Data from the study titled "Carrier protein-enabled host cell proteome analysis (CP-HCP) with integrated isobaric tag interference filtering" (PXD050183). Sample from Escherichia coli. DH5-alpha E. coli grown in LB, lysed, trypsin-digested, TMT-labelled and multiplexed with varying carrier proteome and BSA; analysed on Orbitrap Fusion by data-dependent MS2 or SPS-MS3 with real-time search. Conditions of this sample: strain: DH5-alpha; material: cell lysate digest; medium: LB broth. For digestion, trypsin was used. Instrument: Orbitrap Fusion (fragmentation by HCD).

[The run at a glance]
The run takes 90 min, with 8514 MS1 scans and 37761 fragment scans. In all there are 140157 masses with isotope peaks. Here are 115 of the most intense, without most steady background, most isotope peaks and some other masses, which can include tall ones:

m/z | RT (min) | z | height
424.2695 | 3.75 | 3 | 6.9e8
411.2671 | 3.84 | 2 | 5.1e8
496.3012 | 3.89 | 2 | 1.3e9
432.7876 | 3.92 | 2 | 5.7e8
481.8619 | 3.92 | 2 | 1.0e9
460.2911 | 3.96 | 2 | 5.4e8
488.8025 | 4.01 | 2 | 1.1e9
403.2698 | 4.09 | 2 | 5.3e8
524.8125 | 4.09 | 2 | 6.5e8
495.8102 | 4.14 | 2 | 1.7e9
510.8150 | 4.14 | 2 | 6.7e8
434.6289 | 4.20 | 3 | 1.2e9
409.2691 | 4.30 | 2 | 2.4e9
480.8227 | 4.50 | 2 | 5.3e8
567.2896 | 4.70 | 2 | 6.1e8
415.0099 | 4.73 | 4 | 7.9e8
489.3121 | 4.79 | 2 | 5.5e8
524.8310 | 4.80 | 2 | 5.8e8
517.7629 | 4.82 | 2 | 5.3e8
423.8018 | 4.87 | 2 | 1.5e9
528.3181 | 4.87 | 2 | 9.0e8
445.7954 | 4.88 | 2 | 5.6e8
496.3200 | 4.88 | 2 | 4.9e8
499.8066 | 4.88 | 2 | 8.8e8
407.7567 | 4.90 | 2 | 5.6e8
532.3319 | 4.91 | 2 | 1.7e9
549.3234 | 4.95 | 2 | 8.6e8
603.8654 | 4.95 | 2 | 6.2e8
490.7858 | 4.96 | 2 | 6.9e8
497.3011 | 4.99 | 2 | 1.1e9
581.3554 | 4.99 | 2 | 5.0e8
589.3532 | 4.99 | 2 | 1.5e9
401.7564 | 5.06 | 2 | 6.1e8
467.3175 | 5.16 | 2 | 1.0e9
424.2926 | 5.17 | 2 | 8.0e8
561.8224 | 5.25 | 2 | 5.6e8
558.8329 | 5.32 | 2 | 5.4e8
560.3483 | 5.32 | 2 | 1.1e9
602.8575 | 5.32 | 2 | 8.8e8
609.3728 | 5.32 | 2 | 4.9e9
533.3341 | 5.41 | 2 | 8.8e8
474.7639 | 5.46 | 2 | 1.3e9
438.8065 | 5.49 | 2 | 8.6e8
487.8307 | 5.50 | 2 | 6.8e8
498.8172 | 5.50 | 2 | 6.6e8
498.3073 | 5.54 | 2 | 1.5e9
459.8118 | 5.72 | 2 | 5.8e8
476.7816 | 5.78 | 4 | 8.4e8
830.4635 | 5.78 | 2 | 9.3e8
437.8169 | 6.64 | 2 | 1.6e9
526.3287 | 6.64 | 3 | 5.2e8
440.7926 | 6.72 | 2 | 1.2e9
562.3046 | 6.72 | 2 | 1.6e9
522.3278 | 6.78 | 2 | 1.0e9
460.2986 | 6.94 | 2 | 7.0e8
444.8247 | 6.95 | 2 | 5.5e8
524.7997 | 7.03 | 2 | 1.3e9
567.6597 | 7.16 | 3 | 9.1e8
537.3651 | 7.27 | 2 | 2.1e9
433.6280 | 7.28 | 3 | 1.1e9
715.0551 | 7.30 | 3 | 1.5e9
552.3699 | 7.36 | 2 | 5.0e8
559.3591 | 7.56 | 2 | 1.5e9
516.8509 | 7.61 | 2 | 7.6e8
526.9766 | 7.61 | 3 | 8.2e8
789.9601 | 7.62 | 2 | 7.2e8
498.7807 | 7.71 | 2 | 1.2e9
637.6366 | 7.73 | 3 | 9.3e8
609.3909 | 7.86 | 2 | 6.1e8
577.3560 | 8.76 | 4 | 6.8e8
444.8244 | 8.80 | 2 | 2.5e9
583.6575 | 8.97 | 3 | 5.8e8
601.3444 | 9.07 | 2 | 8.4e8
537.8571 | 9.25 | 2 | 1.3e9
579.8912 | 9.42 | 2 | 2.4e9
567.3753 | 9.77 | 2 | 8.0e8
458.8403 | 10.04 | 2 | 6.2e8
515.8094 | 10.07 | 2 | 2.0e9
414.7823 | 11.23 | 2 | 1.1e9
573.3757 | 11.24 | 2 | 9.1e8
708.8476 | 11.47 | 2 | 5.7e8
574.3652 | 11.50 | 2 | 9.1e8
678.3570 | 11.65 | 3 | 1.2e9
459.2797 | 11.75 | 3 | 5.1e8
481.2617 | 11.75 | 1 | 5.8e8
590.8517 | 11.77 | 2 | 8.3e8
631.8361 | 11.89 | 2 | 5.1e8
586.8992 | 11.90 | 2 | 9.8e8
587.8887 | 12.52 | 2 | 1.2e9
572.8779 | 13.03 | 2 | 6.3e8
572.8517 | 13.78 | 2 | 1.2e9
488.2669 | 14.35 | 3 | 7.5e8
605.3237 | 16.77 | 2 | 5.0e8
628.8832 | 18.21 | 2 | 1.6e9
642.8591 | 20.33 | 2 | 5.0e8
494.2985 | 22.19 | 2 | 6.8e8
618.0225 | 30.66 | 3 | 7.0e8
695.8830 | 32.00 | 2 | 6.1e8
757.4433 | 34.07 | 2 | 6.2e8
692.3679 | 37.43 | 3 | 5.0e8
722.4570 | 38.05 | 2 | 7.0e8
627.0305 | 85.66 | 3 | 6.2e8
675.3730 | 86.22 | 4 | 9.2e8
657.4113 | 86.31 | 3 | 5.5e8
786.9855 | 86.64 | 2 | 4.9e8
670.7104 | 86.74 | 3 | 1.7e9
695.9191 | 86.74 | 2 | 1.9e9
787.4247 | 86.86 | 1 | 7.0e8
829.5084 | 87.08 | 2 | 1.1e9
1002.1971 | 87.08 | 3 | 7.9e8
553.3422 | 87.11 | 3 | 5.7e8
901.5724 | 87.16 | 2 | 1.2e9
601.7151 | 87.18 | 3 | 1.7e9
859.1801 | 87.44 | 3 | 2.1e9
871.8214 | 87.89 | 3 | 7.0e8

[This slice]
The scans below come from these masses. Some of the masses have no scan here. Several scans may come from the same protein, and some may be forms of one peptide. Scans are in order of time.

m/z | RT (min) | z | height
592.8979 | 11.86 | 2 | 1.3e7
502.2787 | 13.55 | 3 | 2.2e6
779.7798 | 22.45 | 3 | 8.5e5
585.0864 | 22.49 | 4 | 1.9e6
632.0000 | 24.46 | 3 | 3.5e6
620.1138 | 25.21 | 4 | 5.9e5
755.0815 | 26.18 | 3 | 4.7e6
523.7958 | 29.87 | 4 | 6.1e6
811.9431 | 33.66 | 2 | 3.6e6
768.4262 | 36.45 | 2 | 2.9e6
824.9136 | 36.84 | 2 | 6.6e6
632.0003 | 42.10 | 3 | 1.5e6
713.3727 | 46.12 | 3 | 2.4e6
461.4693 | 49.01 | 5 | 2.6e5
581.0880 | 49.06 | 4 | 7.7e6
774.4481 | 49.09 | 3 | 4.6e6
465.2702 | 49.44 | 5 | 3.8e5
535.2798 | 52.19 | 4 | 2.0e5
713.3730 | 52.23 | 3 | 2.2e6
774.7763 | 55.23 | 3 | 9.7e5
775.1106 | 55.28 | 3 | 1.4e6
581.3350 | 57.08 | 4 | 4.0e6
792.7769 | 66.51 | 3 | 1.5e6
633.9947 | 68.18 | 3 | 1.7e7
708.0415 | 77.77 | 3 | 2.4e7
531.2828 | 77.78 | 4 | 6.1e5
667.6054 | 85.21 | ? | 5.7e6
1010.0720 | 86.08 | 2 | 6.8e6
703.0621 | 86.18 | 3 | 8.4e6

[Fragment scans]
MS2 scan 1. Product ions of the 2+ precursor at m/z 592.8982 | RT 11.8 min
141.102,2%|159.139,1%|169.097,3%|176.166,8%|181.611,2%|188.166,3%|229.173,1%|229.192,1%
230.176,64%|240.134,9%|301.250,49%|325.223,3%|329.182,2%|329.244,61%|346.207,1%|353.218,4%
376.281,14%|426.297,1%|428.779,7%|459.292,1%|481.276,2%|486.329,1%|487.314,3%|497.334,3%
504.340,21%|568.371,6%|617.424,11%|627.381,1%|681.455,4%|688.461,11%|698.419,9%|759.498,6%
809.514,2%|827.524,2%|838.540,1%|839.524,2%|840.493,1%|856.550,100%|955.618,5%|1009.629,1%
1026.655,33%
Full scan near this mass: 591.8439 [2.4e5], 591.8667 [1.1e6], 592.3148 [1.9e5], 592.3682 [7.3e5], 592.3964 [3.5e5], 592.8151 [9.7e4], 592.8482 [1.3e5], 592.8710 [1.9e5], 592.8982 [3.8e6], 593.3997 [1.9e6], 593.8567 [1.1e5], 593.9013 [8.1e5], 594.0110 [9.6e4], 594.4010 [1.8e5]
Peptide: (tmt)-VPAAIQK(tmt)
Posterior probability: 0.99
Lower-ranked matches: -
Protein: Small ribosomal subunit protein uS5 (rpsE, P0A7W3)
Interpreted peaks:
856.550,y_6
329.244,b_1
301.250,a_1
504.340,y_2
376.281,y_1
617.424,y_3
688.461,y_4
428.779,y_6^2+
568.371,b_4
759.498,y_5
681.455,b_5
497.334,b_3
169.097,int PA
487.314,y_2-NH3
809.514,b_6
839.524,y_6-NH3
141.102,int PA-CO
426.297,b_2
486.329,y_2-H2O

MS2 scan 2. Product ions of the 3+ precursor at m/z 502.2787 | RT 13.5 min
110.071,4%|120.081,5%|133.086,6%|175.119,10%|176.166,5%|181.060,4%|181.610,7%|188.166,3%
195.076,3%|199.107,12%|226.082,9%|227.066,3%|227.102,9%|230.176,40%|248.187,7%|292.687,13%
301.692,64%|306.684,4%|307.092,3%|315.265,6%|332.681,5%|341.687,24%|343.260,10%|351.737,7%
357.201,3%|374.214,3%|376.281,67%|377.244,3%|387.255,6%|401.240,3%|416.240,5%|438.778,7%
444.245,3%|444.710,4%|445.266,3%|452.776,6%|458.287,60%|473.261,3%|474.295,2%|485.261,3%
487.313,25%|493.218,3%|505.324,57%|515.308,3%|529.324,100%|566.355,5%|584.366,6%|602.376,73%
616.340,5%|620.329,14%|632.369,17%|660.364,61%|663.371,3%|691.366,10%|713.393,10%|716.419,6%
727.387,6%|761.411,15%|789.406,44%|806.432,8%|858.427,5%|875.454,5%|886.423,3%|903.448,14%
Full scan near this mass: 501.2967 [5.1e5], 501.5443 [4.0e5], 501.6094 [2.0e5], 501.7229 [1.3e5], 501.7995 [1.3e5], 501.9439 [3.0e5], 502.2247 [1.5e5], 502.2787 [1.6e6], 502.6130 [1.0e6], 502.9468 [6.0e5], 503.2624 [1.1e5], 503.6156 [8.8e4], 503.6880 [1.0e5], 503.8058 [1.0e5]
Peptide: (tmt)-LDAMENPEK(tmt)
Posterior probability: 0.99
Lower-ranked matches: -
Protein: Formate acetyltransferase 1 (pflB, P09373)
Interpreted peaks:
529.324,b_3
602.376,y_3
376.281,y_1
301.692,y_3^2+
660.364,b_4
458.287,b_2
505.324,y_2
789.406,b_5
487.313,y_2-H2O
632.369,a_4
761.411,a_5
903.448,b_6
292.687,y_3-H2O^2+
343.260,b_1
584.366,y_3-H2O
315.265,a_1
716.419,y_4
875.454,a_6
886.423,b_6-NH3

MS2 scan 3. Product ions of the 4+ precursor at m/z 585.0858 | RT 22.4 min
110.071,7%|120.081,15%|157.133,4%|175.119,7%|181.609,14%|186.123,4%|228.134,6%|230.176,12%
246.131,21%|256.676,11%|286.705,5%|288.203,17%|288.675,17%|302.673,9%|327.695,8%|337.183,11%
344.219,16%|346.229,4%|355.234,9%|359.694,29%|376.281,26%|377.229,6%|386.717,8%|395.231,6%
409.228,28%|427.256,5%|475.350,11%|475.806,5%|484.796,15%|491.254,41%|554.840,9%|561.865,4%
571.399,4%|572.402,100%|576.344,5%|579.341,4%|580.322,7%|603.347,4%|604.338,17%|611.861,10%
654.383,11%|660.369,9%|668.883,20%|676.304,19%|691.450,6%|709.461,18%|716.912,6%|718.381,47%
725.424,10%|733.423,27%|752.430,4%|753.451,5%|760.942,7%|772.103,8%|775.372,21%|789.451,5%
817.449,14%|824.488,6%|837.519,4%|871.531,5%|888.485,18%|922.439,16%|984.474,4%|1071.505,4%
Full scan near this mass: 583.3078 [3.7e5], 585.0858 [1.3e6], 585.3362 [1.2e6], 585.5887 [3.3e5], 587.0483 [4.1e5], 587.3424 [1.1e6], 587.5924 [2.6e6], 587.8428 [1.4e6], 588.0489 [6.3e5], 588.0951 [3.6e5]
Peptide: (tmt)-NM(ox)INVALNNGTLQHPVK(tmt)
Posterior probability: 0.99
Lower-ranked matches: -
Protein: Small ribosomal subunit protein uS5 (rpsE, P0A7W3)
Interpreted peaks:
572.402,y_3
718.381,b_4
491.254,b_2
376.281,y_1
668.883,y_10^2+
709.461,y_4
888.485,b_6
604.338,b_3
344.219,b_1
817.449,b_5
654.383,b_4-CH4SO
475.350,y_2
611.861,y_9^2+
725.424,y_11^2+
660.369,y_10-NH3^2+
554.840,y_8^2+
355.234,y_4^2+
760.942,y_12^2+
110.071,imm. H
716.912,y_11-NH3^2+
228.134,int IN
691.450,y_4-H2O
824.488,b_6-CH4SO
286.705,y_3^2+
427.256,b_2-CH4SO
475.806,y_6^2+
576.344,a_3
753.451,b_5-CH4SO
789.451,a_5
752.430,y_12-NH3^2+
603.347,y_9-NH3^2+
837.519,y_5

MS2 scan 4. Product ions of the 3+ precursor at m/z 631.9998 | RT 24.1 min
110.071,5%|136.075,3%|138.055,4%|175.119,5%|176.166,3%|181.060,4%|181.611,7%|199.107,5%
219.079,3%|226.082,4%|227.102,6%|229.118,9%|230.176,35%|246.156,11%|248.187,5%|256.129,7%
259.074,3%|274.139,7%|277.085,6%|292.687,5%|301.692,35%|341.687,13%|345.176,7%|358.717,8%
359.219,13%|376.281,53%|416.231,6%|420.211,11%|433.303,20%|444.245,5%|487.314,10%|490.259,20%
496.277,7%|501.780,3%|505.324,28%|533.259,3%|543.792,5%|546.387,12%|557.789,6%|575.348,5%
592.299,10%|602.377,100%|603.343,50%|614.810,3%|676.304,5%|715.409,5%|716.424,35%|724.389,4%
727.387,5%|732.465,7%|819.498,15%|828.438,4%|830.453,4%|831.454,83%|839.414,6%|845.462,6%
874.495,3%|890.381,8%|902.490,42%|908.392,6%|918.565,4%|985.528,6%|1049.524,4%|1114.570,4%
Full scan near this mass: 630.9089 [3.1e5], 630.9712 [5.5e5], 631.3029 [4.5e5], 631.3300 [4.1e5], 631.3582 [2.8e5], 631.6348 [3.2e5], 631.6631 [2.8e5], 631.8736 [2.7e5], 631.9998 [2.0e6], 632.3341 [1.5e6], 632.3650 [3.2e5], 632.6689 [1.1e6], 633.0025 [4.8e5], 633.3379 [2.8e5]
Against scan 2, this peptide measures about 389.16 Da heavier. Recurring here: that scan's y_1, y_2, y_3 and y_3^2+. Shifted by that mass: that scan's b_4 to 1049.524 (b_7 here).
Peptide: (tmt)-EMLLDAM(ox)ENPEK(tmt)
Posterior probability: 0.99
Lower-ranked matches: -
Protein: Formate acetyltransferase 1 (pflB, P09373)
Interpreted peaks:
602.377,y_3
831.454,b_5
376.281,y_1
603.343,b_3
902.490,b_6
301.692,y_3^2+
716.424,b_4
505.324,y_2
490.259,b_2
359.219,b_1
487.314,y_2-H2O
358.717,y_4^2+
845.462,y_5
985.528,b_7-CH4SO
292.687,y_3-H2O^2+
575.348,a_3
1049.524,b_7
1114.570,y_8-CH4SO
828.438,y_5-NH3
874.495,a_6
219.079,int AM(ox)

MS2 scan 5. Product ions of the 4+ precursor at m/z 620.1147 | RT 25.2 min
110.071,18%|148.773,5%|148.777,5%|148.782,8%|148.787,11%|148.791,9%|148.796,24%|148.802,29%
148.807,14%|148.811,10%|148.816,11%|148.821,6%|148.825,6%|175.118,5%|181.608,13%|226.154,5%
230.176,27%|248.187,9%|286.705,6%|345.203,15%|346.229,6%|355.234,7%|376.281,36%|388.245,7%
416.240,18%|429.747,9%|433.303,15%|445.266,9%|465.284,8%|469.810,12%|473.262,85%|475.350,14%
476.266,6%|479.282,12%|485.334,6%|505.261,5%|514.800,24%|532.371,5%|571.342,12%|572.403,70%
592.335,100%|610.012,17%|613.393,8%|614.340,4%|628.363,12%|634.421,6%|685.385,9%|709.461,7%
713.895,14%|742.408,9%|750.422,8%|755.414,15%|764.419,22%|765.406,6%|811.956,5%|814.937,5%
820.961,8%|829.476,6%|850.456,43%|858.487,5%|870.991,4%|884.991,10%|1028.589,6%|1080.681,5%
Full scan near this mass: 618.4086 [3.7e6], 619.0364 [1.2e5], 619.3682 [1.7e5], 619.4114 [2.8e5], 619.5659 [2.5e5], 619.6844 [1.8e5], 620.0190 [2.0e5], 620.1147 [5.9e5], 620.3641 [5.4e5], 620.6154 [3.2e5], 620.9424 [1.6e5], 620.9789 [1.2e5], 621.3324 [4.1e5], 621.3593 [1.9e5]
Against scan 3, this peptide measures about 140.12 Da heavier. The peaks in common include scan 3's y_1, y_2, y_3, y_3^2+, y_4 and y_4^2+. Shifted by that mass: scan 3's b_4 to 858.487 (b_5 here), b_6 to 1028.589 (b_7 here).
Peptide: (tmt)-RNMINVALNNGTLQHPVK(tmt)
Posterior probability: 0.99
Lower-ranked matches: -
Protein: Small ribosomal subunit protein uS5 (rpsE, P0A7W3)
Interpreted peaks:
572.403,y_3
376.281,y_1
514.800,b_7^2+
764.419,b_12^2+
110.071,imm. H
755.414,b_12-H2O^2+
713.895,b_11^2+
475.350,y_2
628.363,b_9^2+
571.342,b_8^2+
479.282,b_6^2+
884.991,b_14^2+
429.747,b_5^2+
685.385,b_10^2+
820.961,b_13^2+
355.234,y_4^2+
709.461,y_4
1028.589,b_7
476.266,int LQHP
286.705,y_3^2+
858.487,b_5
811.956,b_13-H2O^2+
614.340,b_3-NH3

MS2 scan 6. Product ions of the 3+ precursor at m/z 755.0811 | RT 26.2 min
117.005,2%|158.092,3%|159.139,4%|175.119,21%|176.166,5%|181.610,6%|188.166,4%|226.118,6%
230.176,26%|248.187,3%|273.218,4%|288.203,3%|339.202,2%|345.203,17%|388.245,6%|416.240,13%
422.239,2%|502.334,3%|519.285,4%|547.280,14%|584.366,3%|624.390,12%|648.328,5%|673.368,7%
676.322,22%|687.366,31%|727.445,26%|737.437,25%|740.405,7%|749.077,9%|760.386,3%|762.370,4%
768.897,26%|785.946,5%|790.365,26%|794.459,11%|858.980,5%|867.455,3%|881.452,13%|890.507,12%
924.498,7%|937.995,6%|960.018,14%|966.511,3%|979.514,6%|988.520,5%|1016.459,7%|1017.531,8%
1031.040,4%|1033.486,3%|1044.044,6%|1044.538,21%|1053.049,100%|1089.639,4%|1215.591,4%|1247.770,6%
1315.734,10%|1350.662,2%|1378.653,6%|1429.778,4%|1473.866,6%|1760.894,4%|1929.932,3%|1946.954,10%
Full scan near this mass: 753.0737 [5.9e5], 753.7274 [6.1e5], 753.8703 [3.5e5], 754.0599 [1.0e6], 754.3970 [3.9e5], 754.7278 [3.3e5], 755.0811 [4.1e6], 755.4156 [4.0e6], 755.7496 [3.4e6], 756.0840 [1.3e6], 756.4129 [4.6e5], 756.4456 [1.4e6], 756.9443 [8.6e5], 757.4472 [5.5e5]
Peptide: (tmt)-DAMENPEK(tmt)YPQLTIR
Posterior probability: 0.99
Lower-ranked matches: -
Protein: Formate acetyltransferase 1 (pflB, P09373)
Interpreted peaks:
687.366,b_8^2+
768.897,b_9^2+
727.445,y_6
790.365,b_5
737.437,y_10^2+
676.322,b_4
175.119,y_1
345.203,b_1
960.018,y_14^2+
547.280,b_3
416.240,b_2
881.452,b_11^2+
624.390,y_8^2+
890.507,y_7
794.459,y_11^2+
749.077,p-H2O^3+
1016.459,b_7
924.498,y_13^2+
1473.866,y_10
226.118,int PQ
1247.770,y_8
937.995,b_12^2+
979.514,b_13-H2O^2+
388.245,a_2
858.980,y_12^2+
648.328,a_4
988.520,b_13^2+
785.946,y_11-NH3^2+
762.370,a_5
519.285,a_3
584.366,int PEK(tmt)
502.334,y_4
760.386,b_9-NH3^2+
158.092,y_1-NH3
288.203,y_2
339.202,int PQL

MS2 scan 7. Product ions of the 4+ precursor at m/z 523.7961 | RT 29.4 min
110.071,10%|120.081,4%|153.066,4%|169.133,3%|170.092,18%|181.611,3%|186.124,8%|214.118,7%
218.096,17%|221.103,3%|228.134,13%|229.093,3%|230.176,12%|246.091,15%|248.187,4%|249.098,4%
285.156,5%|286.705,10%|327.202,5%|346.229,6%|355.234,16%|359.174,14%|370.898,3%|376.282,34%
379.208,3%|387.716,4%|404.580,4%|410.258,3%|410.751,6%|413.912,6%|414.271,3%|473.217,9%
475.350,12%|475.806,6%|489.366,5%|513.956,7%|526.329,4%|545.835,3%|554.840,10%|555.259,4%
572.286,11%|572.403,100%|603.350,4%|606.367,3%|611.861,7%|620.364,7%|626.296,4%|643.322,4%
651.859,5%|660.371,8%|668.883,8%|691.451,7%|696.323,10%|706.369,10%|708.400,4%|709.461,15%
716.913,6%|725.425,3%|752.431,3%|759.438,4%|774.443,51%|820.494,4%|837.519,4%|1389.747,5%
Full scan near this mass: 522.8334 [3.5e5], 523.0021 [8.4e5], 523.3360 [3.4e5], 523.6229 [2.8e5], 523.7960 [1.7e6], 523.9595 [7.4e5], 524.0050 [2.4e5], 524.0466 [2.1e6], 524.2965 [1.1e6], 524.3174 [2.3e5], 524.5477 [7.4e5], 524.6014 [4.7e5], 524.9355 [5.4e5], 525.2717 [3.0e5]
Relative to scan 3, this peptide measures about 245.16 Da lighter. Recurring here: that scan's y_4, y_4^2+, y_5, y_6^2+, y_8^2+, y_9^2+, y_10^2+ and y_11^2+. Shifted by that mass: scan 3's b_2 to 246.091, b_3 to 359.174, b_4 to 473.217, b_5 to 572.286, b_6 to 643.322.
Peptide: NMINVALNNGTLQHPVK(tmt)
Posterior probability: 0.99
Lower-ranked matches: -
Protein: Small ribosomal subunit protein uS5 (rpsE, P0A7W3)
Interpreted peaks:
572.403,y_3
376.282,y_1
218.096,a_2
355.234,y_4^2+
709.461,y_4
246.091,b_2
359.174,b_3
228.134,int IN
475.350,y_2
572.286,b_5
554.840,y_8^2+
110.071,imm. H
286.705,y_3^2+
473.217,b_4
660.371,y_10-NH3^2+
668.883,y_10^2+
186.124,int NV-CO
214.118,int NV
611.861,y_9^2+
691.451,y_4-H2O
475.806,y_6^2+
410.751,y_5-NH3^2+
716.913,y_11-NH3^2+
285.156,int NVA
327.202,int INV
555.259,b_5-NH3
820.494,y_5-NH3
526.329,y_7^2+
643.322,b_6
837.519,y_5
603.350,y_9-NH3^2+
626.296,b_6-NH3
545.835,y_8-H2O^2+
379.208,int LQH
752.431,y_12-NH3^2+
725.425,y_11^2+
229.093,int NN

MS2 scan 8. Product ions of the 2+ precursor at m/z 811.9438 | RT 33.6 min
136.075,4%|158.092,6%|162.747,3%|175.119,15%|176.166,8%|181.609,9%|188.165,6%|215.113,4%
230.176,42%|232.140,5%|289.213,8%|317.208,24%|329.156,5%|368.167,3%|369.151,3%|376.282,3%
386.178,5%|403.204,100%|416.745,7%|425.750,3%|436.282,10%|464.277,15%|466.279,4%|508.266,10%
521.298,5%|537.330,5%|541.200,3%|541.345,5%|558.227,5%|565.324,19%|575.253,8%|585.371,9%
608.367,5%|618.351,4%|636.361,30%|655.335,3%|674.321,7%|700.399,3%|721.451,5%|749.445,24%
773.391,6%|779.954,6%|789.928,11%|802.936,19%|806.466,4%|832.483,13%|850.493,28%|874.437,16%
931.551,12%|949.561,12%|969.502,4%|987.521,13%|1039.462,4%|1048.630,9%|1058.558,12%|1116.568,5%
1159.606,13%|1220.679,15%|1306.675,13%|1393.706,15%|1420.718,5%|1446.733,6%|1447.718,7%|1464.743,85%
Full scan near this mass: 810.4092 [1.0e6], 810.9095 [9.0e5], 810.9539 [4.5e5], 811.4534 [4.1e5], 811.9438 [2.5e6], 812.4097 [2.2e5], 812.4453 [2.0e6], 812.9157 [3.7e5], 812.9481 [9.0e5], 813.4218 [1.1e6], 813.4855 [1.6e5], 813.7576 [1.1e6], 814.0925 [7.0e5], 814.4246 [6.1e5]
Peptide: (tmt)-SFTALTVVGDGNGR
Posterior probability: 0.99
Lower-ranked matches: -
Protein: Small ribosomal subunit protein uS5 (rpsE, P0A7W3)
Interpreted peaks:
403.204,y_4
636.361,b_4
850.493,b_6
317.208,b_1
749.445,b_5
802.936,p-H2O^2+
565.324,b_3
874.437,y_9
1220.679,b_10
175.119,y_1
464.277,b_2
1159.606,y_12
832.483,b_6-H2O
987.521,y_10
1306.675,y_13
931.551,b_7-H2O
949.561,b_7
1058.558,y_11
436.282,a_2
1048.630,b_8
575.253,y_6
674.321,y_7
773.391,y_8
158.092,y_1-NH3
386.178,y_4-NH3
558.227,y_6-NH3
537.330,a_3
232.140,y_2
329.156,y_3-NH3
618.351,b_4-H2O
215.113,y_2-NH3
969.502,y_10-H2O

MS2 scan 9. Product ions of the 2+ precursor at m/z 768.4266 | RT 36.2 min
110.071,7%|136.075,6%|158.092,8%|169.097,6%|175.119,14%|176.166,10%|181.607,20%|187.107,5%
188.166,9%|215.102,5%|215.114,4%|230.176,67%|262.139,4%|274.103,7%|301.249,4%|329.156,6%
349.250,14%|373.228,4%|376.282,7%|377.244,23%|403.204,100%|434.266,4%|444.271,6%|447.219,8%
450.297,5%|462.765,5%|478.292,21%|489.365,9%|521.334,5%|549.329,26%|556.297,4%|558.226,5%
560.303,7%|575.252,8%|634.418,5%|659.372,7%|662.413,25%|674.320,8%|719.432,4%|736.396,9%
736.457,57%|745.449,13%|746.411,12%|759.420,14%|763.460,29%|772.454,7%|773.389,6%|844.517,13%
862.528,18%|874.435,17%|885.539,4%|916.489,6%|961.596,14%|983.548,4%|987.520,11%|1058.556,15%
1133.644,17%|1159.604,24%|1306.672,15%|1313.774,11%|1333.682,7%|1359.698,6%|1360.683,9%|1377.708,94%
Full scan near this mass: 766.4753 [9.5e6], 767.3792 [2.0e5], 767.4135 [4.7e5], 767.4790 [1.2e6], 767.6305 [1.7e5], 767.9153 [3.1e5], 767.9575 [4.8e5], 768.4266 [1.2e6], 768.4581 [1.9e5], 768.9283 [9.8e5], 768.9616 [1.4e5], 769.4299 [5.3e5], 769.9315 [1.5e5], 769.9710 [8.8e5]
Against scan 8, the neutral mass is about 87.03 Da lighter. Recurring here: that scan's y_4, y_6, y_7, y_8, y_9, y_10, y_11 and y_12. Shifted by that mass: scan 8's b_5 to 662.413 (b_4 here), b_6 to 763.460 (b_5 here), b_7 to 862.528 (b_6 here), b_8 to 961.596 (b_7 here), b_10 to 1133.644 (b_9 here).
Peptide: (tmt)-FTALTVVGDGNGR
Posterior probability: 0.99
Lower-ranked matches: -
Protein: Small ribosomal subunit protein uS5 (rpsE, P0A7W3)
Interpreted peaks:
403.204,y_4
763.460,b_5
662.413,b_4
1159.604,y_12
862.528,b_6
874.435,y_9
1133.644,b_9
1058.556,y_11
759.420,p-H2O^2+
175.119,y_1
961.596,b_7
844.517,b_6-H2O
745.449,b_5-H2O
987.520,y_10
575.252,y_6
674.320,y_7
158.092,y_1-NH3
773.389,y_8
329.156,y_3-NH3
558.226,y_6-NH3
215.114,y_2-NH3

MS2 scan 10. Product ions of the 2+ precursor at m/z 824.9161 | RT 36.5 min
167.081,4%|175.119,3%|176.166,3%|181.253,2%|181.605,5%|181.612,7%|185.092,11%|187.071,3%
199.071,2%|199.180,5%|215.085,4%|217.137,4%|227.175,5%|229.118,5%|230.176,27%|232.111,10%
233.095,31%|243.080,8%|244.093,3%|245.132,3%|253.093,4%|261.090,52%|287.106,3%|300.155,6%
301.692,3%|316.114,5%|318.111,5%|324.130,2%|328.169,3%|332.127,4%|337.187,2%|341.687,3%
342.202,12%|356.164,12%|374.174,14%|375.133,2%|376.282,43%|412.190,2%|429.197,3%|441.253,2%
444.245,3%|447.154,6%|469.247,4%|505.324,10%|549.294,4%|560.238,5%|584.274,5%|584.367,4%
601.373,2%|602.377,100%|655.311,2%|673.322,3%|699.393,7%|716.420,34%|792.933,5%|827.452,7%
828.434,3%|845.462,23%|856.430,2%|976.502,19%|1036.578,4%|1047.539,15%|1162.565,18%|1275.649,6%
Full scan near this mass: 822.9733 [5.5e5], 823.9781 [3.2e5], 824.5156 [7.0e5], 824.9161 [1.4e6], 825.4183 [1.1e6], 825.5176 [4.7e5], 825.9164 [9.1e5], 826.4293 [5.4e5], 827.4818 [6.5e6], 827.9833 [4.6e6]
Compared with scan 2, the neutral mass is about 144.00 Da heavier. Recurring here: that scan's y_1, y_2, y_3 and y_4. Moved by the same mass: scan 2's b_3 to 673.322 (b_6 here).
Peptide: EMLLDAMENPEK(tmt)
Posterior probability: 0.99
Lower-ranked matches: -
Protein: Formate acetyltransferase 1 (pflB, P09373)
Interpreted peaks:
602.377,y_3
261.090,b_2
376.282,y_1
716.420,y_4
233.095,a_2
845.462,y_5
976.502,y_6
1162.565,y_8
1047.539,y_7
374.174,b_3
342.202,int LLD
356.164,b_3-H2O
505.324,y_2
243.080,b_2-H2O
827.452,y_5-H2O
699.393,y_4-NH3
447.154,int DAME
300.155,int LDA
1275.649,y_9
229.118,int LD
227.175,int LL
584.274,b_5-H2O
199.180,int LL-CO
318.111,int DAM
332.127,int AME
217.137,int ML-CO
469.247,b_4-H2O
584.367,y_3-H2O
245.132,int ML
244.093,int EN
187.071,int DA
828.434,y_5-NH3
673.322,b_6
375.133,int MEN
655.311,b_6-H2O

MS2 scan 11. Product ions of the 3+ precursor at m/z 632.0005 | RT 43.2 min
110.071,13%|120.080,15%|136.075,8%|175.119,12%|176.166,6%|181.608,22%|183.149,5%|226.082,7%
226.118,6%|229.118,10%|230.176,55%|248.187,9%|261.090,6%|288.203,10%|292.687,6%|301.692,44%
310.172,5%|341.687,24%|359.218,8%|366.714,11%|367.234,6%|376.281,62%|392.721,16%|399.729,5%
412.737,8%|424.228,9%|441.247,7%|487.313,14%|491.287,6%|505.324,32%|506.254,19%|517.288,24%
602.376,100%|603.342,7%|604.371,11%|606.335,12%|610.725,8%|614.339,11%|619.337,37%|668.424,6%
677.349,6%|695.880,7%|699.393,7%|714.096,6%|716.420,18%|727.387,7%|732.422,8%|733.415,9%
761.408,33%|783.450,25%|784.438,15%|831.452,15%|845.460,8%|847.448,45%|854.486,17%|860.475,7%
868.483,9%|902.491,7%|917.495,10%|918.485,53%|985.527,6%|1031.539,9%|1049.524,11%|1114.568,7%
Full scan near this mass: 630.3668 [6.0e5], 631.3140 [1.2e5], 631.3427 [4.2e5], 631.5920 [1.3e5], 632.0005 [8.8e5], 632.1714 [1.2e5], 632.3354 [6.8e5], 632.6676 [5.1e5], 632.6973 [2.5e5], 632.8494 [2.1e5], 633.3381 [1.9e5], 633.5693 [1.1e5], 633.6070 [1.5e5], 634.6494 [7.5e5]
Same precursor as scan 4, but 19 min later. A modification may sit on another residue here, which would move the fragments between the two sites. The peaks in common include scan 4's b_1, b_7, y_1, y_2, y_3, y_3^2+ and y_5.
Peptide: (tmt)-EM(ox)LLDAMENPEK(tmt)
Posterior probability: 0.99
Lower-ranked matches: -
Protein: Formate acetyltransferase 1 (pflB, P09373)
Interpreted peaks:
602.376,y_3
376.281,y_1
918.485,b_6
847.448,b_5
301.692,y_3^2+
619.337,b_3
505.324,y_2
783.450,b_5-CH4SO
506.254,b_2
716.420,y_4
854.486,b_6-CH4SO
487.313,y_2-H2O
1049.524,b_7
732.422,b_4
359.218,b_1
845.460,y_5
1114.568,b_8-CH4SO
699.393,y_4-NH3
985.527,b_7-CH4SO
292.687,y_3-H2O^2+
668.424,b_4-CH4SO

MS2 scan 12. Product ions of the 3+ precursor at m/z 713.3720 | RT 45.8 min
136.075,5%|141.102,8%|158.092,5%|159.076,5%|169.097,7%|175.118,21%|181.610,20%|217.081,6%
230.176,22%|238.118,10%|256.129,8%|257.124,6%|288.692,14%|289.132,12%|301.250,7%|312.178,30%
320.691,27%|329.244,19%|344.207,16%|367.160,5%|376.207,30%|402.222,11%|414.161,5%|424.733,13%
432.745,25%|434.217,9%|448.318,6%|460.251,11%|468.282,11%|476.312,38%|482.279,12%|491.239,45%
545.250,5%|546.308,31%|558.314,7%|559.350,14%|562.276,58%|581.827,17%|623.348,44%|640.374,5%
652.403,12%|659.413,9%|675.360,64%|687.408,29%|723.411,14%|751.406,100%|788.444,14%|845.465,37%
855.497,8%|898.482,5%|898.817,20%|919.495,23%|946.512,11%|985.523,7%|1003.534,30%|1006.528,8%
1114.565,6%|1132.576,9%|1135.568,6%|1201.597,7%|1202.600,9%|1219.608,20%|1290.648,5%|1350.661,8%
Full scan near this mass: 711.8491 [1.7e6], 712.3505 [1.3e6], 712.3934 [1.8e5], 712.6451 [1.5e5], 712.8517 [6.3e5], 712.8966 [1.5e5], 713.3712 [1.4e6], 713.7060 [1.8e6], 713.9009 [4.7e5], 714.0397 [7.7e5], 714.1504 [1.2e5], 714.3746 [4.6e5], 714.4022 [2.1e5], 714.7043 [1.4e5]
Peptide: (tmt)-VFM(ox)QPASEGTGIIAGGAMR
Posterior probability: 0.99
Lower-ranked matches: -
Protein: Small ribosomal subunit protein uS5 (rpsE, P0A7W3)
Interpreted peaks:
751.406,b_4
675.360,y_7
562.276,y_6
491.239,y_5
623.348,b_3
845.465,y_9
1003.534,y_11
919.495,b_6
175.118,y_1
1219.608,y_13
788.444,y_8
289.132,y_2-NH3
946.512,y_10
238.118,int PAS-H2O
1132.576,y_12
1202.600,y_13-H2O isotope
434.217,y_4
1350.661,b_11
141.102,int PA-CO
855.497,b_6-CH4SO
256.129,int PAS
1006.528,b_7
1201.597,y_13-H2O
985.523,y_11-H2O
169.097,int PA
217.081,int SE
1114.565,y_12-H2O
1135.568,b_8
257.124,int AGGA
545.250,y_6-NH3
159.076,int AS
158.092,y_1-NH3
1290.648,y_14

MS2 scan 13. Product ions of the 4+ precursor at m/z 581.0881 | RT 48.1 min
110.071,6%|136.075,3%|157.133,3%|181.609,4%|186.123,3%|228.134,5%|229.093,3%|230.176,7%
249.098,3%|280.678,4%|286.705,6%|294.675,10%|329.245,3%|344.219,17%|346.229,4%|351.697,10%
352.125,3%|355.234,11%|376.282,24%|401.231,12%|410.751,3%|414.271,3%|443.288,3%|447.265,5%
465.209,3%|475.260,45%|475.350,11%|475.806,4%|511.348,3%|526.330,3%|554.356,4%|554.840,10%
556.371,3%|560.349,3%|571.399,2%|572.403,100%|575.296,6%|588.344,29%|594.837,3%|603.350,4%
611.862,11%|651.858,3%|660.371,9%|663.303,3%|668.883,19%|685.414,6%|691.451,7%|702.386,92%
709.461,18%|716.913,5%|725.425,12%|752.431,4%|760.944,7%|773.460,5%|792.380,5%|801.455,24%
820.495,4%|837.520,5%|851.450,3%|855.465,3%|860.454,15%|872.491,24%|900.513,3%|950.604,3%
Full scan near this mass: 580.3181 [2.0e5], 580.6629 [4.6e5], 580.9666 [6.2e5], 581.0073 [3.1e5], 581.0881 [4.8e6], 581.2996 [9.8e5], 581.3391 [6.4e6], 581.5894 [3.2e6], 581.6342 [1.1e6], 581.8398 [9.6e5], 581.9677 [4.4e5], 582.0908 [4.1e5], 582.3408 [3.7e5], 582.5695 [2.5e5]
Against scan 7, the neutral mass is about 229.17 Da heavier. Shared peaks include that scan's y_4^2+, y_5, y_6^2+, y_7^2+, y_8^2+, y_9^2+, y_10^2+ and y_11^2+. Shifted by that mass: that scan's b_2 to 475.260, b_3 to 588.344, b_4 to 702.386, b_5 to 801.455, b_6 to 872.491.
Peptide: (tmt)-NMINVALNNGTLQHPVK(tmt)
Posterior probability: 0.99
Lower-ranked matches: -
Protein: Small ribosomal subunit protein uS5 (rpsE, P0A7W3)
Interpreted peaks:
572.403,y_3
702.386,b_4
475.260,b_2
588.344,b_3
872.491,b_6
801.455,b_5
376.282,y_1
668.883,y_10^2+
709.461,y_4
344.219,b_1
725.425,y_11^2+
355.234,y_4^2+
475.350,y_2
611.862,y_9^2+
554.840,y_8^2+
660.371,y_10-NH3^2+
691.451,y_4-H2O
760.944,y_12^2+
286.705,y_3^2+
110.071,imm. H
447.265,a_2
716.913,y_11-NH3^2+
837.520,y_5
773.460,a_5
228.134,int IN
752.431,y_12-NH3^2+
475.806,y_6^2+
820.495,y_5-NH3
603.350,y_9-NH3^2+
526.330,y_7^2+
229.093,int NN
855.465,b_6-NH3
410.751,y_5-NH3^2+
950.604,y_6
560.349,a_3

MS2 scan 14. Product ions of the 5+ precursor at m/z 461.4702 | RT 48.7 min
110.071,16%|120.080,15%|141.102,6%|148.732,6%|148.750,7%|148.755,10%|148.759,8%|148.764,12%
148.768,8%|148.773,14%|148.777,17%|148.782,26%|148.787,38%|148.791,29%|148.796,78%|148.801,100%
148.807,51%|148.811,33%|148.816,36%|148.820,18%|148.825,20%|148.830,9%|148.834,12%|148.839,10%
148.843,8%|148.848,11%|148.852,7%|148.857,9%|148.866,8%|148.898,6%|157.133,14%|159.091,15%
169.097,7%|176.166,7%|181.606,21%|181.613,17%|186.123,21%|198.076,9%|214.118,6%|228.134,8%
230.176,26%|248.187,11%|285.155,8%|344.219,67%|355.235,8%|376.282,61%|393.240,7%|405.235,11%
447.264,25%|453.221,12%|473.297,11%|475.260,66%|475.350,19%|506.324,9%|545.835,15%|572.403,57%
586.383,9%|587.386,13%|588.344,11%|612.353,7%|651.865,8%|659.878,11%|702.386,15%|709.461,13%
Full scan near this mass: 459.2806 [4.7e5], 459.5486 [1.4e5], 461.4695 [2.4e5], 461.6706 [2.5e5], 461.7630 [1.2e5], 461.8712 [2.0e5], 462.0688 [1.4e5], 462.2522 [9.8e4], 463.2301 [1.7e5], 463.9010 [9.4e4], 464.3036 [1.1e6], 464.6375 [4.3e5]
Compared with scan 13, this peptide measures about 18.01 Da lighter. Recurring here: scan 13's b_2, b_3, b_4, y_1, y_2, y_3, y_4 and y_4^2+. Shifted by that mass, divided by the ion's charge: that scan's y_8^2+ to 545.835, y_10^2+ to 659.878.
Peptide: (tmt)-NMINVALNNGT(-h2o)LQHPVK(tmt)
Posterior probability: 0.85
Lower-ranked matches: -
Protein: Small ribosomal subunit protein uS5 (rpsE, P0A7W3)
Interpreted peaks:
344.219,b_1
475.260,b_2
376.282,y_1
572.403,y_3
447.264,a_2
475.350,y_2
110.071,imm. H
545.835,y_8^2+
702.386,b_4
709.461,y_4
659.878,y_10^2+
588.344,b_3
355.235,y_4^2+

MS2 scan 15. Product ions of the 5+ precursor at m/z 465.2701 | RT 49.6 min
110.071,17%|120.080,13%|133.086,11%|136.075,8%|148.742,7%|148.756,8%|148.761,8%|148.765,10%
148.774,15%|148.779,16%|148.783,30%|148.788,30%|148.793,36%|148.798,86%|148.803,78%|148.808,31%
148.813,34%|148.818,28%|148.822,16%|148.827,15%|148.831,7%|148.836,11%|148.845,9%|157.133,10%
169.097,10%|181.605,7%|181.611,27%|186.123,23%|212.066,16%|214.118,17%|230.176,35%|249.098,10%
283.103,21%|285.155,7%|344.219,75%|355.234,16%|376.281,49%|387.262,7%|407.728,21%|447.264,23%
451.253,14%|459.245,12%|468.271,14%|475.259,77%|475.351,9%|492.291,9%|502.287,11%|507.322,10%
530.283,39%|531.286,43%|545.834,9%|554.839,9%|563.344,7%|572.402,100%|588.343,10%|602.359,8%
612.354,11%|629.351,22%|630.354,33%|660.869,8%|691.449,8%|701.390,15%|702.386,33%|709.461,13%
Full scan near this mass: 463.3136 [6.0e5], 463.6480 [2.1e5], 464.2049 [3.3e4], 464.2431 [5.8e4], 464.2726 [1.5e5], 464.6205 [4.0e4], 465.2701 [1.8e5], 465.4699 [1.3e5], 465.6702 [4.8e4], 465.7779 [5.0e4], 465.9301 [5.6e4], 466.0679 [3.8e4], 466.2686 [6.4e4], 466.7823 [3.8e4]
Compared with scan 13, the neutral mass is about 0.99 Da heavier. Recurring here: scan 13's b_3, b_4, y_1, y_2, y_3, y_4, y_4^2+ and y_8^2+. Moved by the same mass, divided by the ion's charge: that scan's y_9^2+ to 612.354.
Peptide: (tmt)-NMINVALNN(deam)GTLQHPVK(tmt)
Posterior probability: 0.85
Lower-ranked matches: -
Protein: Small ribosomal subunit protein uS5 (rpsE, P0A7W3)
Interpreted peaks:
572.402,y_3
475.259,b_2
344.219,b_1
376.281,y_1
702.386,b_4
447.264,a_2
110.071,imm. H
355.234,y_4^2+
709.461,y_4
612.354,y_9^2+
588.343,b_3
545.834,y_8-H2O^2+
475.351,y_2
554.839,y_8^2+
691.449,y_4-H2O
660.869,y_10-NH3^2+

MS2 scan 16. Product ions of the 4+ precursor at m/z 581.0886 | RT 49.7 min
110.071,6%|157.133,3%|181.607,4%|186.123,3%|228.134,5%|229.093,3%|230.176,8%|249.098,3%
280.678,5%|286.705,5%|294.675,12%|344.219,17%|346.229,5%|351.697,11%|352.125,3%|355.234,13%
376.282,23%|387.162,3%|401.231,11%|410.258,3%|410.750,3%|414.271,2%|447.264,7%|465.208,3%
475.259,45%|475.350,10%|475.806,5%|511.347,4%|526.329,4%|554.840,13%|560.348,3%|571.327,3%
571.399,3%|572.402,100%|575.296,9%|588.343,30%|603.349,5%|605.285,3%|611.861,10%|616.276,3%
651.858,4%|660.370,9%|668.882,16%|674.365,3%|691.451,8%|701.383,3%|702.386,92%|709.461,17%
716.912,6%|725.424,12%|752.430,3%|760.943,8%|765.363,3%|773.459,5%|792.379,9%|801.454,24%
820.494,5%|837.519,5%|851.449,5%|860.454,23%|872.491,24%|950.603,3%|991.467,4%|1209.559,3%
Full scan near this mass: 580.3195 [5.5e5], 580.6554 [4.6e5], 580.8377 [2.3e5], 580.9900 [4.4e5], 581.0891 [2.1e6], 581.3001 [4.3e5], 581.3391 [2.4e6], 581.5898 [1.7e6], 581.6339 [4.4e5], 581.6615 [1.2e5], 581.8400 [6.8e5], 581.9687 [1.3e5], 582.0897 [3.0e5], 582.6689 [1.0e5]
The same precursor as scan 13, but 2 min later. Recurring here: scan 13's y_6, y_6^2+, y_7^2+, y_8^2+, y_9^2+, y_10^2+, y_11^2+ and y_12^2+.
Peptide: (tmt)-NMINVALNNGTLQHPVK(tmt)
Posterior probability: 0.99
Lower-ranked matches: -
Protein: Small ribosomal subunit protein uS5 (rpsE, P0A7W3)
Interpreted peaks:
572.402,y_3
702.386,b_4
475.259,b_2
588.343,b_3
801.454,b_5
872.491,b_6
376.282,y_1
344.219,b_1
709.461,y_4
668.882,y_10^2+
554.840,y_8^2+
355.234,y_4^2+
725.424,y_11^2+
475.350,y_2
611.861,y_9^2+
660.370,y_10-NH3^2+
760.943,y_12^2+
691.451,y_4-H2O
447.264,a_2
716.912,y_11-NH3^2+
110.071,imm. H
286.705,y_3^2+
837.519,y_5
773.459,a_5
475.806,y_6^2+
603.349,y_9-NH3^2+
820.494,y_5-NH3
228.134,int IN
526.329,y_7^2+
752.430,y_12-NH3^2+
560.348,a_3
410.750,y_5-NH3^2+
229.093,int NN
387.162,int NNGT
950.603,y_6

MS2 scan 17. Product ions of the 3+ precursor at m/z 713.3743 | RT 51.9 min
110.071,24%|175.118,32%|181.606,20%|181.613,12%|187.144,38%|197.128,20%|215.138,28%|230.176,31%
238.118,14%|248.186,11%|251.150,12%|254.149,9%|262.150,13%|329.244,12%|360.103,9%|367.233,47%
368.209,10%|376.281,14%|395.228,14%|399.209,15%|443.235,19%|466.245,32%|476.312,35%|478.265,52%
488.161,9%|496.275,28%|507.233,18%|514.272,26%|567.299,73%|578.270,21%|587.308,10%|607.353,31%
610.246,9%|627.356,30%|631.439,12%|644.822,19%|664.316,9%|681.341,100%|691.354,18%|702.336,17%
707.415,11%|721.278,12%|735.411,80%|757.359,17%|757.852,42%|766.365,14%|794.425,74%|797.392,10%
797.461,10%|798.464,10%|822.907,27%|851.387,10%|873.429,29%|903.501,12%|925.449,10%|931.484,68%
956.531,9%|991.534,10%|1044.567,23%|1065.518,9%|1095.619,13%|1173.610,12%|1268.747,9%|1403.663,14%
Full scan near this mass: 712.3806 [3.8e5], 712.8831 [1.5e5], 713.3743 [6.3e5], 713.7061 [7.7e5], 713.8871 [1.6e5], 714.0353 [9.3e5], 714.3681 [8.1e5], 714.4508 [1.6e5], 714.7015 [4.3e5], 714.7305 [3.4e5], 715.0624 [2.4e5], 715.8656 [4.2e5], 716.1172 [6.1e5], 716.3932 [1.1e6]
Peptide: (tmt)-VFMQPASEGTGIIAGGAM(ox)R
Posterior probability: 0.99
Lower-ranked matches: -
Protein: Small ribosomal subunit protein uS5 (rpsE, P0A7W3)
Interpreted peaks:
735.411,b_4
757.852,y_16-NH3^2+
476.312,b_2
175.118,y_1
607.353,b_3
627.356,y_7-CH4SO
822.907,y_17-H2O^2+
514.272,y_6-CH4SO
578.270,y_6
443.235,y_5-CH4SO
644.822,y_14-H2O^2+
507.233,y_5
691.354,y_7
766.365,y_16^2+
903.501,b_6
329.244,b_1
707.415,a_4
798.464,y_9-CH4SO isotope
797.461,y_9-CH4SO

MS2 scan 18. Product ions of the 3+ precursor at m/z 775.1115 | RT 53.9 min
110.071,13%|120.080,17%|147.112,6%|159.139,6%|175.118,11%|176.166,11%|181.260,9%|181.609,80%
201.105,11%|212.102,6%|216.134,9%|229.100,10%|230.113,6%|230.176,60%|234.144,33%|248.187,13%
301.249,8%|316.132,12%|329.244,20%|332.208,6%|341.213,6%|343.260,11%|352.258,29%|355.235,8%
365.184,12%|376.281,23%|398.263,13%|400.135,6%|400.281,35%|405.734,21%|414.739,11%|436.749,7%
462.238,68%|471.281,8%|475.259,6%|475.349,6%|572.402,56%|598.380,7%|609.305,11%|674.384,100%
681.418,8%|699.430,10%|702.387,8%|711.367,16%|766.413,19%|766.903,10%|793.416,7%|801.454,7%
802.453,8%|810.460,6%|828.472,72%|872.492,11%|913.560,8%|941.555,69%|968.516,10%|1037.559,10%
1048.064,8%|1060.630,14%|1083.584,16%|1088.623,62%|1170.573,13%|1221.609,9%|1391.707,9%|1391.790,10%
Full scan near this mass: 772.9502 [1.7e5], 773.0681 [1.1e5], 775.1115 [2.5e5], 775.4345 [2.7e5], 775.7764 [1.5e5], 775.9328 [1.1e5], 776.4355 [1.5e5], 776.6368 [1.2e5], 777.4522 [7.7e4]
Peptide: (tmt)-NMINVALNN(deam)GTLQHPVK(tmt) selected as M+1
Posterior probability: 0.55
Lower-ranked matches: (tmt)-NMINVALN(deam)NGTLQHPVK(tmt) selected as M+1 (prob. 0.20)
Protein: Small ribosomal subunit protein uS5 (rpsE, P0A7W3), if the peptide is right
Interpreted peaks for the first candidate:
572.402,y_3
376.281,y_1
110.071,imm. H
872.492,b_6
702.387,b_4
355.235,y_4^2+
802.453,y_13-NH3^2+
801.454,b_5
475.349,y_2
475.259,b_2

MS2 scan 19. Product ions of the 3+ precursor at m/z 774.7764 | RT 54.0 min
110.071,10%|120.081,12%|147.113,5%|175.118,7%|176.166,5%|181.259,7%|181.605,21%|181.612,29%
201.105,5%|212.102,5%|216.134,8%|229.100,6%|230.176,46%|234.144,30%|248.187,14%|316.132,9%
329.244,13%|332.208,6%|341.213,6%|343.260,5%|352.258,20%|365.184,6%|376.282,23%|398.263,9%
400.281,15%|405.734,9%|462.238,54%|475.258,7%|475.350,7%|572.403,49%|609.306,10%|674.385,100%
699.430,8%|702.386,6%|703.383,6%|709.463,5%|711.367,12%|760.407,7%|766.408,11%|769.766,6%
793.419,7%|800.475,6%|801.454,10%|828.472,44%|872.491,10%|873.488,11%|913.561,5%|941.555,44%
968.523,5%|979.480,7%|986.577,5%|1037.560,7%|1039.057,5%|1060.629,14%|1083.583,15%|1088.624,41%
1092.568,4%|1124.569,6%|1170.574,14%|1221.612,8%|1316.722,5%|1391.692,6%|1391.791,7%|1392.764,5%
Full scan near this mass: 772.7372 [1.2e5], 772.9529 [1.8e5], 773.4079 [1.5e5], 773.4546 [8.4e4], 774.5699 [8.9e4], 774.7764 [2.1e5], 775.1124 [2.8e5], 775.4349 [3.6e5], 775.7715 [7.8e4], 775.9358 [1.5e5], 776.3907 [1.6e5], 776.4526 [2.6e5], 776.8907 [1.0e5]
The same neutral mass as scan 15, at another charge, but 4 min later. Shared peaks include that scan's b_2, b_4, y_1, y_2, y_3 and y_4.
Peptide: (tmt)-NMINVALNN(deam)GTLQHPVK(tmt)
Posterior probability: 0.55
Lower-ranked matches: (tmt)-NMINVALN(deam)NGTLQHPVK(tmt) (prob. 0.20)
Protein: Small ribosomal subunit protein uS5 (rpsE, P0A7W3), if the peptide is right
Interpreted peaks for the first candidate:
572.403,y_3
376.282,y_1
110.071,imm. H
801.454,b_5
872.491,b_6
475.350,y_2
475.258,b_2
702.386,b_4
709.463,y_4

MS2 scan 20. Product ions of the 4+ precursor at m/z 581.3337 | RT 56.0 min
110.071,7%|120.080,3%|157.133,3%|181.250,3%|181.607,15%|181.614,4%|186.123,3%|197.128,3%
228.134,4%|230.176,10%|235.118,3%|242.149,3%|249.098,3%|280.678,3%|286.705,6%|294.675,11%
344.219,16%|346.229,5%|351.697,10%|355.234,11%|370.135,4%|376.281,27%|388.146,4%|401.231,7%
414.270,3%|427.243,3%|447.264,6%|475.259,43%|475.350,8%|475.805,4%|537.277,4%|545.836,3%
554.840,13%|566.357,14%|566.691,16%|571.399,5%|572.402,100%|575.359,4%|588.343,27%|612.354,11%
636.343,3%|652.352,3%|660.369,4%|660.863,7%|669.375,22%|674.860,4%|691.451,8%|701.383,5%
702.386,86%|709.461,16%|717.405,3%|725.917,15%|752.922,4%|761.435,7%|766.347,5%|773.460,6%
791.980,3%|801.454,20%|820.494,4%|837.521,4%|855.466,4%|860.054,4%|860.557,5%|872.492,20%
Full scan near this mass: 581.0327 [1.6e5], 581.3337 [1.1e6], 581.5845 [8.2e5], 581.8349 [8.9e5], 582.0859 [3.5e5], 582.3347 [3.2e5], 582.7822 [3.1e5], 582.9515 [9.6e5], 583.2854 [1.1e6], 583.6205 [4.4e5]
Same neutral mass as scan 15, at another charge, but 6 min later. Shared peaks include that scan's b_4, y_1, y_2, y_3, y_4, y_4^2+, y_8^2+ and y_9^2+.
Peptide: (tmt)-NMINVALNN(deam)GTLQHPVK(tmt)
Posterior probability: 0.98
Lower-ranked matches: -
Protein: Small ribosomal subunit protein uS5 (rpsE, P0A7W3)
Interpreted peaks:
572.402,y_3
702.386,b_4
475.259,b_2
588.343,b_3
376.281,y_1
669.375,y_10^2+
872.492,b_6
801.454,b_5
344.219,b_1
709.461,y_4
725.917,y_11^2+
554.840,y_8^2+
355.234,y_4^2+
612.354,y_9^2+
691.451,y_4-H2O
475.350,y_2
110.071,imm. H
660.863,y_10-NH3^2+
761.435,y_12^2+
447.264,a_2
286.705,y_3^2+
773.460,a_5
855.466,b_6-NH3
228.134,int IN
752.922,y_12-NH3^2+
475.805,y_6^2+
837.521,y_5
820.494,y_5-NH3
388.146,int NN(deam)GT
660.369,y_16^3+
545.836,y_8-H2O^2+
717.405,y_11-NH3^2+
197.128,int PV
235.118,int HP
242.149,int LQ

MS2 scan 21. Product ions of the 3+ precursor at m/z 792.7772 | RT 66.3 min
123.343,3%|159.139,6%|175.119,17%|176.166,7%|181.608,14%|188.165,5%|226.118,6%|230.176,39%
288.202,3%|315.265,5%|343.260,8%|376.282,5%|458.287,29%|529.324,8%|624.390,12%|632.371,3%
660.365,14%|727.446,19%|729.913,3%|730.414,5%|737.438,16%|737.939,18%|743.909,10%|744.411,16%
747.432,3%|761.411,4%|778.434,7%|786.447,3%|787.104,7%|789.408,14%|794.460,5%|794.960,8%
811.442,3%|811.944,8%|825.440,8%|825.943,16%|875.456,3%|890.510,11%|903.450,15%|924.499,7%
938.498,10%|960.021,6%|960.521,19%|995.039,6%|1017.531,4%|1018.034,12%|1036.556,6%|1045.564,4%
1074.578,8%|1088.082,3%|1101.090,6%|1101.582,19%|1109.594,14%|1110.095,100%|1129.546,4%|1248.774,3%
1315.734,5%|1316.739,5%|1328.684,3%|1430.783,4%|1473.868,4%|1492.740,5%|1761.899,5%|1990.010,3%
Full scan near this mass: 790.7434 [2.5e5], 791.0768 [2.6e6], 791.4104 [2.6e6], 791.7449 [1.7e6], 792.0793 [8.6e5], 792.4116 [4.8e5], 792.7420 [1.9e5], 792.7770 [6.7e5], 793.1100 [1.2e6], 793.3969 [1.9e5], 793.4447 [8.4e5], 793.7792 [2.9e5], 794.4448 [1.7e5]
Compared with scan 6, this peptide measures about 113.09 Da heavier. Shared peaks include that scan's y_6, y_7, y_8^2+, y_10, y_10^2+, y_11^2+, y_13^2+ and y_14^2+. Shifted by that mass: that scan's b_1 to 458.287 (b_2 here), b_2 to 529.324 (b_3 here), b_3 to 660.365 (b_4 here), b_4 to 789.408 (b_5 here), b_5 to 903.450 (b_6 here).
Peptide: (tmt)-LDAMENPEK(tmt)YPQLTIR
Posterior probability: 0.99
Lower-ranked matches: -
Protein: Formate acetyltransferase 1 (pflB, P09373)
Interpreted peaks:
458.287,b_2
727.446,y_6
1101.582,b_15^2+
737.939,y_10^2+ isotope
175.119,y_1
744.411,b_9^2+ isotope
737.438,y_10^2+
903.450,b_6
789.408,b_5
660.365,b_4
624.390,y_8^2+
890.510,y_7
743.909,b_9^2+
343.260,b_1
825.440,b_10^2+
529.324,b_3
794.960,y_11^2+ isotope
924.499,y_13^2+
787.104,p-NH3^3+
1036.556,b_14-NH3^2+
960.021,y_14^2+
315.265,a_1
794.460,y_11^2+
761.411,a_5
1017.531,y_15^2+
1473.868,y_10
1129.546,b_8
632.371,a_4
875.456,a_6
288.202,y_2
747.432,int PEK(tmt)Y

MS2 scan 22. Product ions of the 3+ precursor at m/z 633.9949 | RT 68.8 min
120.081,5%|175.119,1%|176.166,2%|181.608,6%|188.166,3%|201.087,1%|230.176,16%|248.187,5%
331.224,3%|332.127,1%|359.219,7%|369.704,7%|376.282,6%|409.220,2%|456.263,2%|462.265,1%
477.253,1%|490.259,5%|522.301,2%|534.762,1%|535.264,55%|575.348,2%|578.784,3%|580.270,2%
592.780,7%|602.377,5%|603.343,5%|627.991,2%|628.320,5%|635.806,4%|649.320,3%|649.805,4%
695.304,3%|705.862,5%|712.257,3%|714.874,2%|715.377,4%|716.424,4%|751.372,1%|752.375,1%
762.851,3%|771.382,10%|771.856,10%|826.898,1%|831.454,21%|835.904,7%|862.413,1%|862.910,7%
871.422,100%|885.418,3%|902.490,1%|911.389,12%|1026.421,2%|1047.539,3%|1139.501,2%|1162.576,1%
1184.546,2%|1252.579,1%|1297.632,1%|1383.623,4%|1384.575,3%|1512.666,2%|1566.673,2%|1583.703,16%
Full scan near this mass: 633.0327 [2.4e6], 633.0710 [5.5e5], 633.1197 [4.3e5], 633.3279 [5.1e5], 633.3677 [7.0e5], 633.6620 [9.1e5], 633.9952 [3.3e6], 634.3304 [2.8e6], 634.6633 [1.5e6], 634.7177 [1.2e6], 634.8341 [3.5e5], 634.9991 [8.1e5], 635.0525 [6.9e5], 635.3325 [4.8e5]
Peptide: no reliable match

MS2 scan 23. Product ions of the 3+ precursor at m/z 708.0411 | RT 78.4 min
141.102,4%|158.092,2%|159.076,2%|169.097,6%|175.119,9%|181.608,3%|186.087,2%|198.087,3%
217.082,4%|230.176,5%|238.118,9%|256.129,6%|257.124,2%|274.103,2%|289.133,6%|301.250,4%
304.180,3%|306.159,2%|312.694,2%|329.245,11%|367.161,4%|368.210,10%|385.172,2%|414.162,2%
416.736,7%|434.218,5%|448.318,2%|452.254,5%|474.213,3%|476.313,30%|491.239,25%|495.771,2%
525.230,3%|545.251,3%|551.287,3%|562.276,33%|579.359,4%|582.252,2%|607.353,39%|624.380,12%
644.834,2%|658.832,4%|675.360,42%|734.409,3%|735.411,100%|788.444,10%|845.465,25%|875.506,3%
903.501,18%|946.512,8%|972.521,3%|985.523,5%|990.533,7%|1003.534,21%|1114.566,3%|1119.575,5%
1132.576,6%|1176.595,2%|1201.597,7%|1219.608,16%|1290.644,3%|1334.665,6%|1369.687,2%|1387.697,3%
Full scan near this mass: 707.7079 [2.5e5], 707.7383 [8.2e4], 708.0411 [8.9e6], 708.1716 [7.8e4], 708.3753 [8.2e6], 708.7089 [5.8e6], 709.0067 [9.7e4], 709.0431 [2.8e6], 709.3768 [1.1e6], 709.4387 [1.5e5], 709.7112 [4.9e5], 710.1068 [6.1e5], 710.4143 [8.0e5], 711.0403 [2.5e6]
Relative to scan 12, the neutral mass is about 15.99 Da lighter. Recurring here: that scan's y_7, y_8, y_9, y_10, y_11, y_12, y_13 and y_14. Shifted by that mass: that scan's b_3 to 607.353, b_4 to 735.411, b_6 to 903.501, b_7 to 990.533, b_8 to 1119.575.
Peptide: (tmt)-VFMQPASEGTGIIAGGAMR
Posterior probability: 0.99
Lower-ranked matches: -
Protein: Small ribosomal subunit protein uS5 (rpsE, P0A7W3)
Interpreted peaks:
735.411,b_4
675.360,y_7
607.353,b_3
562.276,y_6
491.239,y_5
845.465,y_9
1003.534,y_11
903.501,b_6
1219.608,y_13
788.444,y_8
175.119,y_1
238.118,int PAS-H2O
946.512,y_10
990.533,b_7
1201.597,y_13-H2O
1132.576,y_12
256.129,int PAS
1334.665,b_11
289.133,y_2-NH3
169.097,int PA
985.523,y_11-H2O
1119.575,b_8
434.218,y_4
217.082,int SE
141.102,int PA-CO
972.521,b_7-H2O
1114.566,y_12-H2O
474.213,y_5-NH3
1387.697,y_15
875.506,a_6
545.251,y_6-NH3
1290.644,y_14
159.076,int AS
1176.595,b_9
274.103,int SEG
257.124,int AGGA
1369.687,y_15-H2O
385.172,int PASE
306.159,y_2
158.092,y_1-NH3
186.087,int AGG

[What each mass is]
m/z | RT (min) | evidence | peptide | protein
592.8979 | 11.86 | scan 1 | (tmt)-VPAAIQK(tmt) | rpsE
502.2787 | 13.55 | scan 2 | (tmt)-LDAMENPEK(tmt) | pflB
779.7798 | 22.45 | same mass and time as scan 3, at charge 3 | (tmt)-NM(ox)INVALNNGTLQHPVK(tmt) | rpsE
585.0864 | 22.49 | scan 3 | (tmt)-NM(ox)INVALNNGTLQHPVK(tmt) | rpsE
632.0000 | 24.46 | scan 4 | (tmt)-EMLLDAM(ox)ENPEK(tmt) | pflB
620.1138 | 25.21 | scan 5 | (tmt)-RNMINVALNNGTLQHPVK(tmt) | rpsE
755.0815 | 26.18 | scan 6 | (tmt)-DAMENPEK(tmt)YPQLTIR | pflB
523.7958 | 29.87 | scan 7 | NMINVALNNGTLQHPVK(tmt) | rpsE
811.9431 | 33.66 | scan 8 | (tmt)-SFTALTVVGDGNGR | rpsE
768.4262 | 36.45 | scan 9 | (tmt)-FTALTVVGDGNGR | rpsE
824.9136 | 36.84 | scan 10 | EMLLDAMENPEK(tmt) | pflB
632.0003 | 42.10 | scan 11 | (tmt)-EM(ox)LLDAMENPEK(tmt) | pflB
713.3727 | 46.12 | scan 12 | (tmt)-VFM(ox)QPASEGTGIIAGGAMR | rpsE
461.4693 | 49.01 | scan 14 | (tmt)-NMINVALNNGT(-h2o)LQHPVK(tmt) | rpsE
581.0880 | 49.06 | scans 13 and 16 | (tmt)-NMINVALNNGTLQHPVK(tmt) | rpsE
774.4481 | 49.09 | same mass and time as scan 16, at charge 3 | (tmt)-NMINVALNNGTLQHPVK(tmt) | rpsE
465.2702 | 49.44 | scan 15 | (tmt)-NMINVALNN(deam)GTLQHPVK(tmt) | rpsE
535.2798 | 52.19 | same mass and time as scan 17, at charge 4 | (tmt)-VFMQPASEGTGIIAGGAM(ox)R | rpsE
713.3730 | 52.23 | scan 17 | (tmt)-VFMQPASEGTGIIAGGAM(ox)R | rpsE
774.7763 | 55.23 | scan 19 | (tmt)-NMINVALNN(deam)GTLQHPVK(tmt) (uncertain) | rpsE, if the peptide is right
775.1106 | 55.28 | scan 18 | (tmt)-NMINVALNN(deam)GTLQHPVK(tmt) selected as M+1 (uncertain) | rpsE, if the peptide is right
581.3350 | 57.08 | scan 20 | (tmt)-NMINVALNN(deam)GTLQHPVK(tmt) | rpsE
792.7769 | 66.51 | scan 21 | (tmt)-LDAMENPEK(tmt)YPQLTIR | pflB
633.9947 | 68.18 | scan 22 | not assigned | -
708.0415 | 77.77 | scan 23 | (tmt)-VFMQPASEGTGIIAGGAMR | rpsE
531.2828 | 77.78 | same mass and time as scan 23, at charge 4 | (tmt)-VFMQPASEGTGIIAGGAMR | rpsE
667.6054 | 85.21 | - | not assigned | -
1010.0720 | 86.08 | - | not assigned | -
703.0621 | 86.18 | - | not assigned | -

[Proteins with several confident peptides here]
- Scans 1, 3, 5, 7, 8, 9, 12, 13, 14, 15, 16, 17, 20 and 23: 6 peptides of Small ribosomal subunit protein uS5 (rpsE, P0A7W3). These scans cover residues 32-45, 56-62, 69-86 and 94-112 of its 167 residues. Scans 18 and 19 may belong here too.
- Scans 2, 4, 6, 10, 11 and 21: 4 peptides of Formate acetyltransferase 1 (pflB, P09373). These scans cover residues 714-732 of its 760 residues.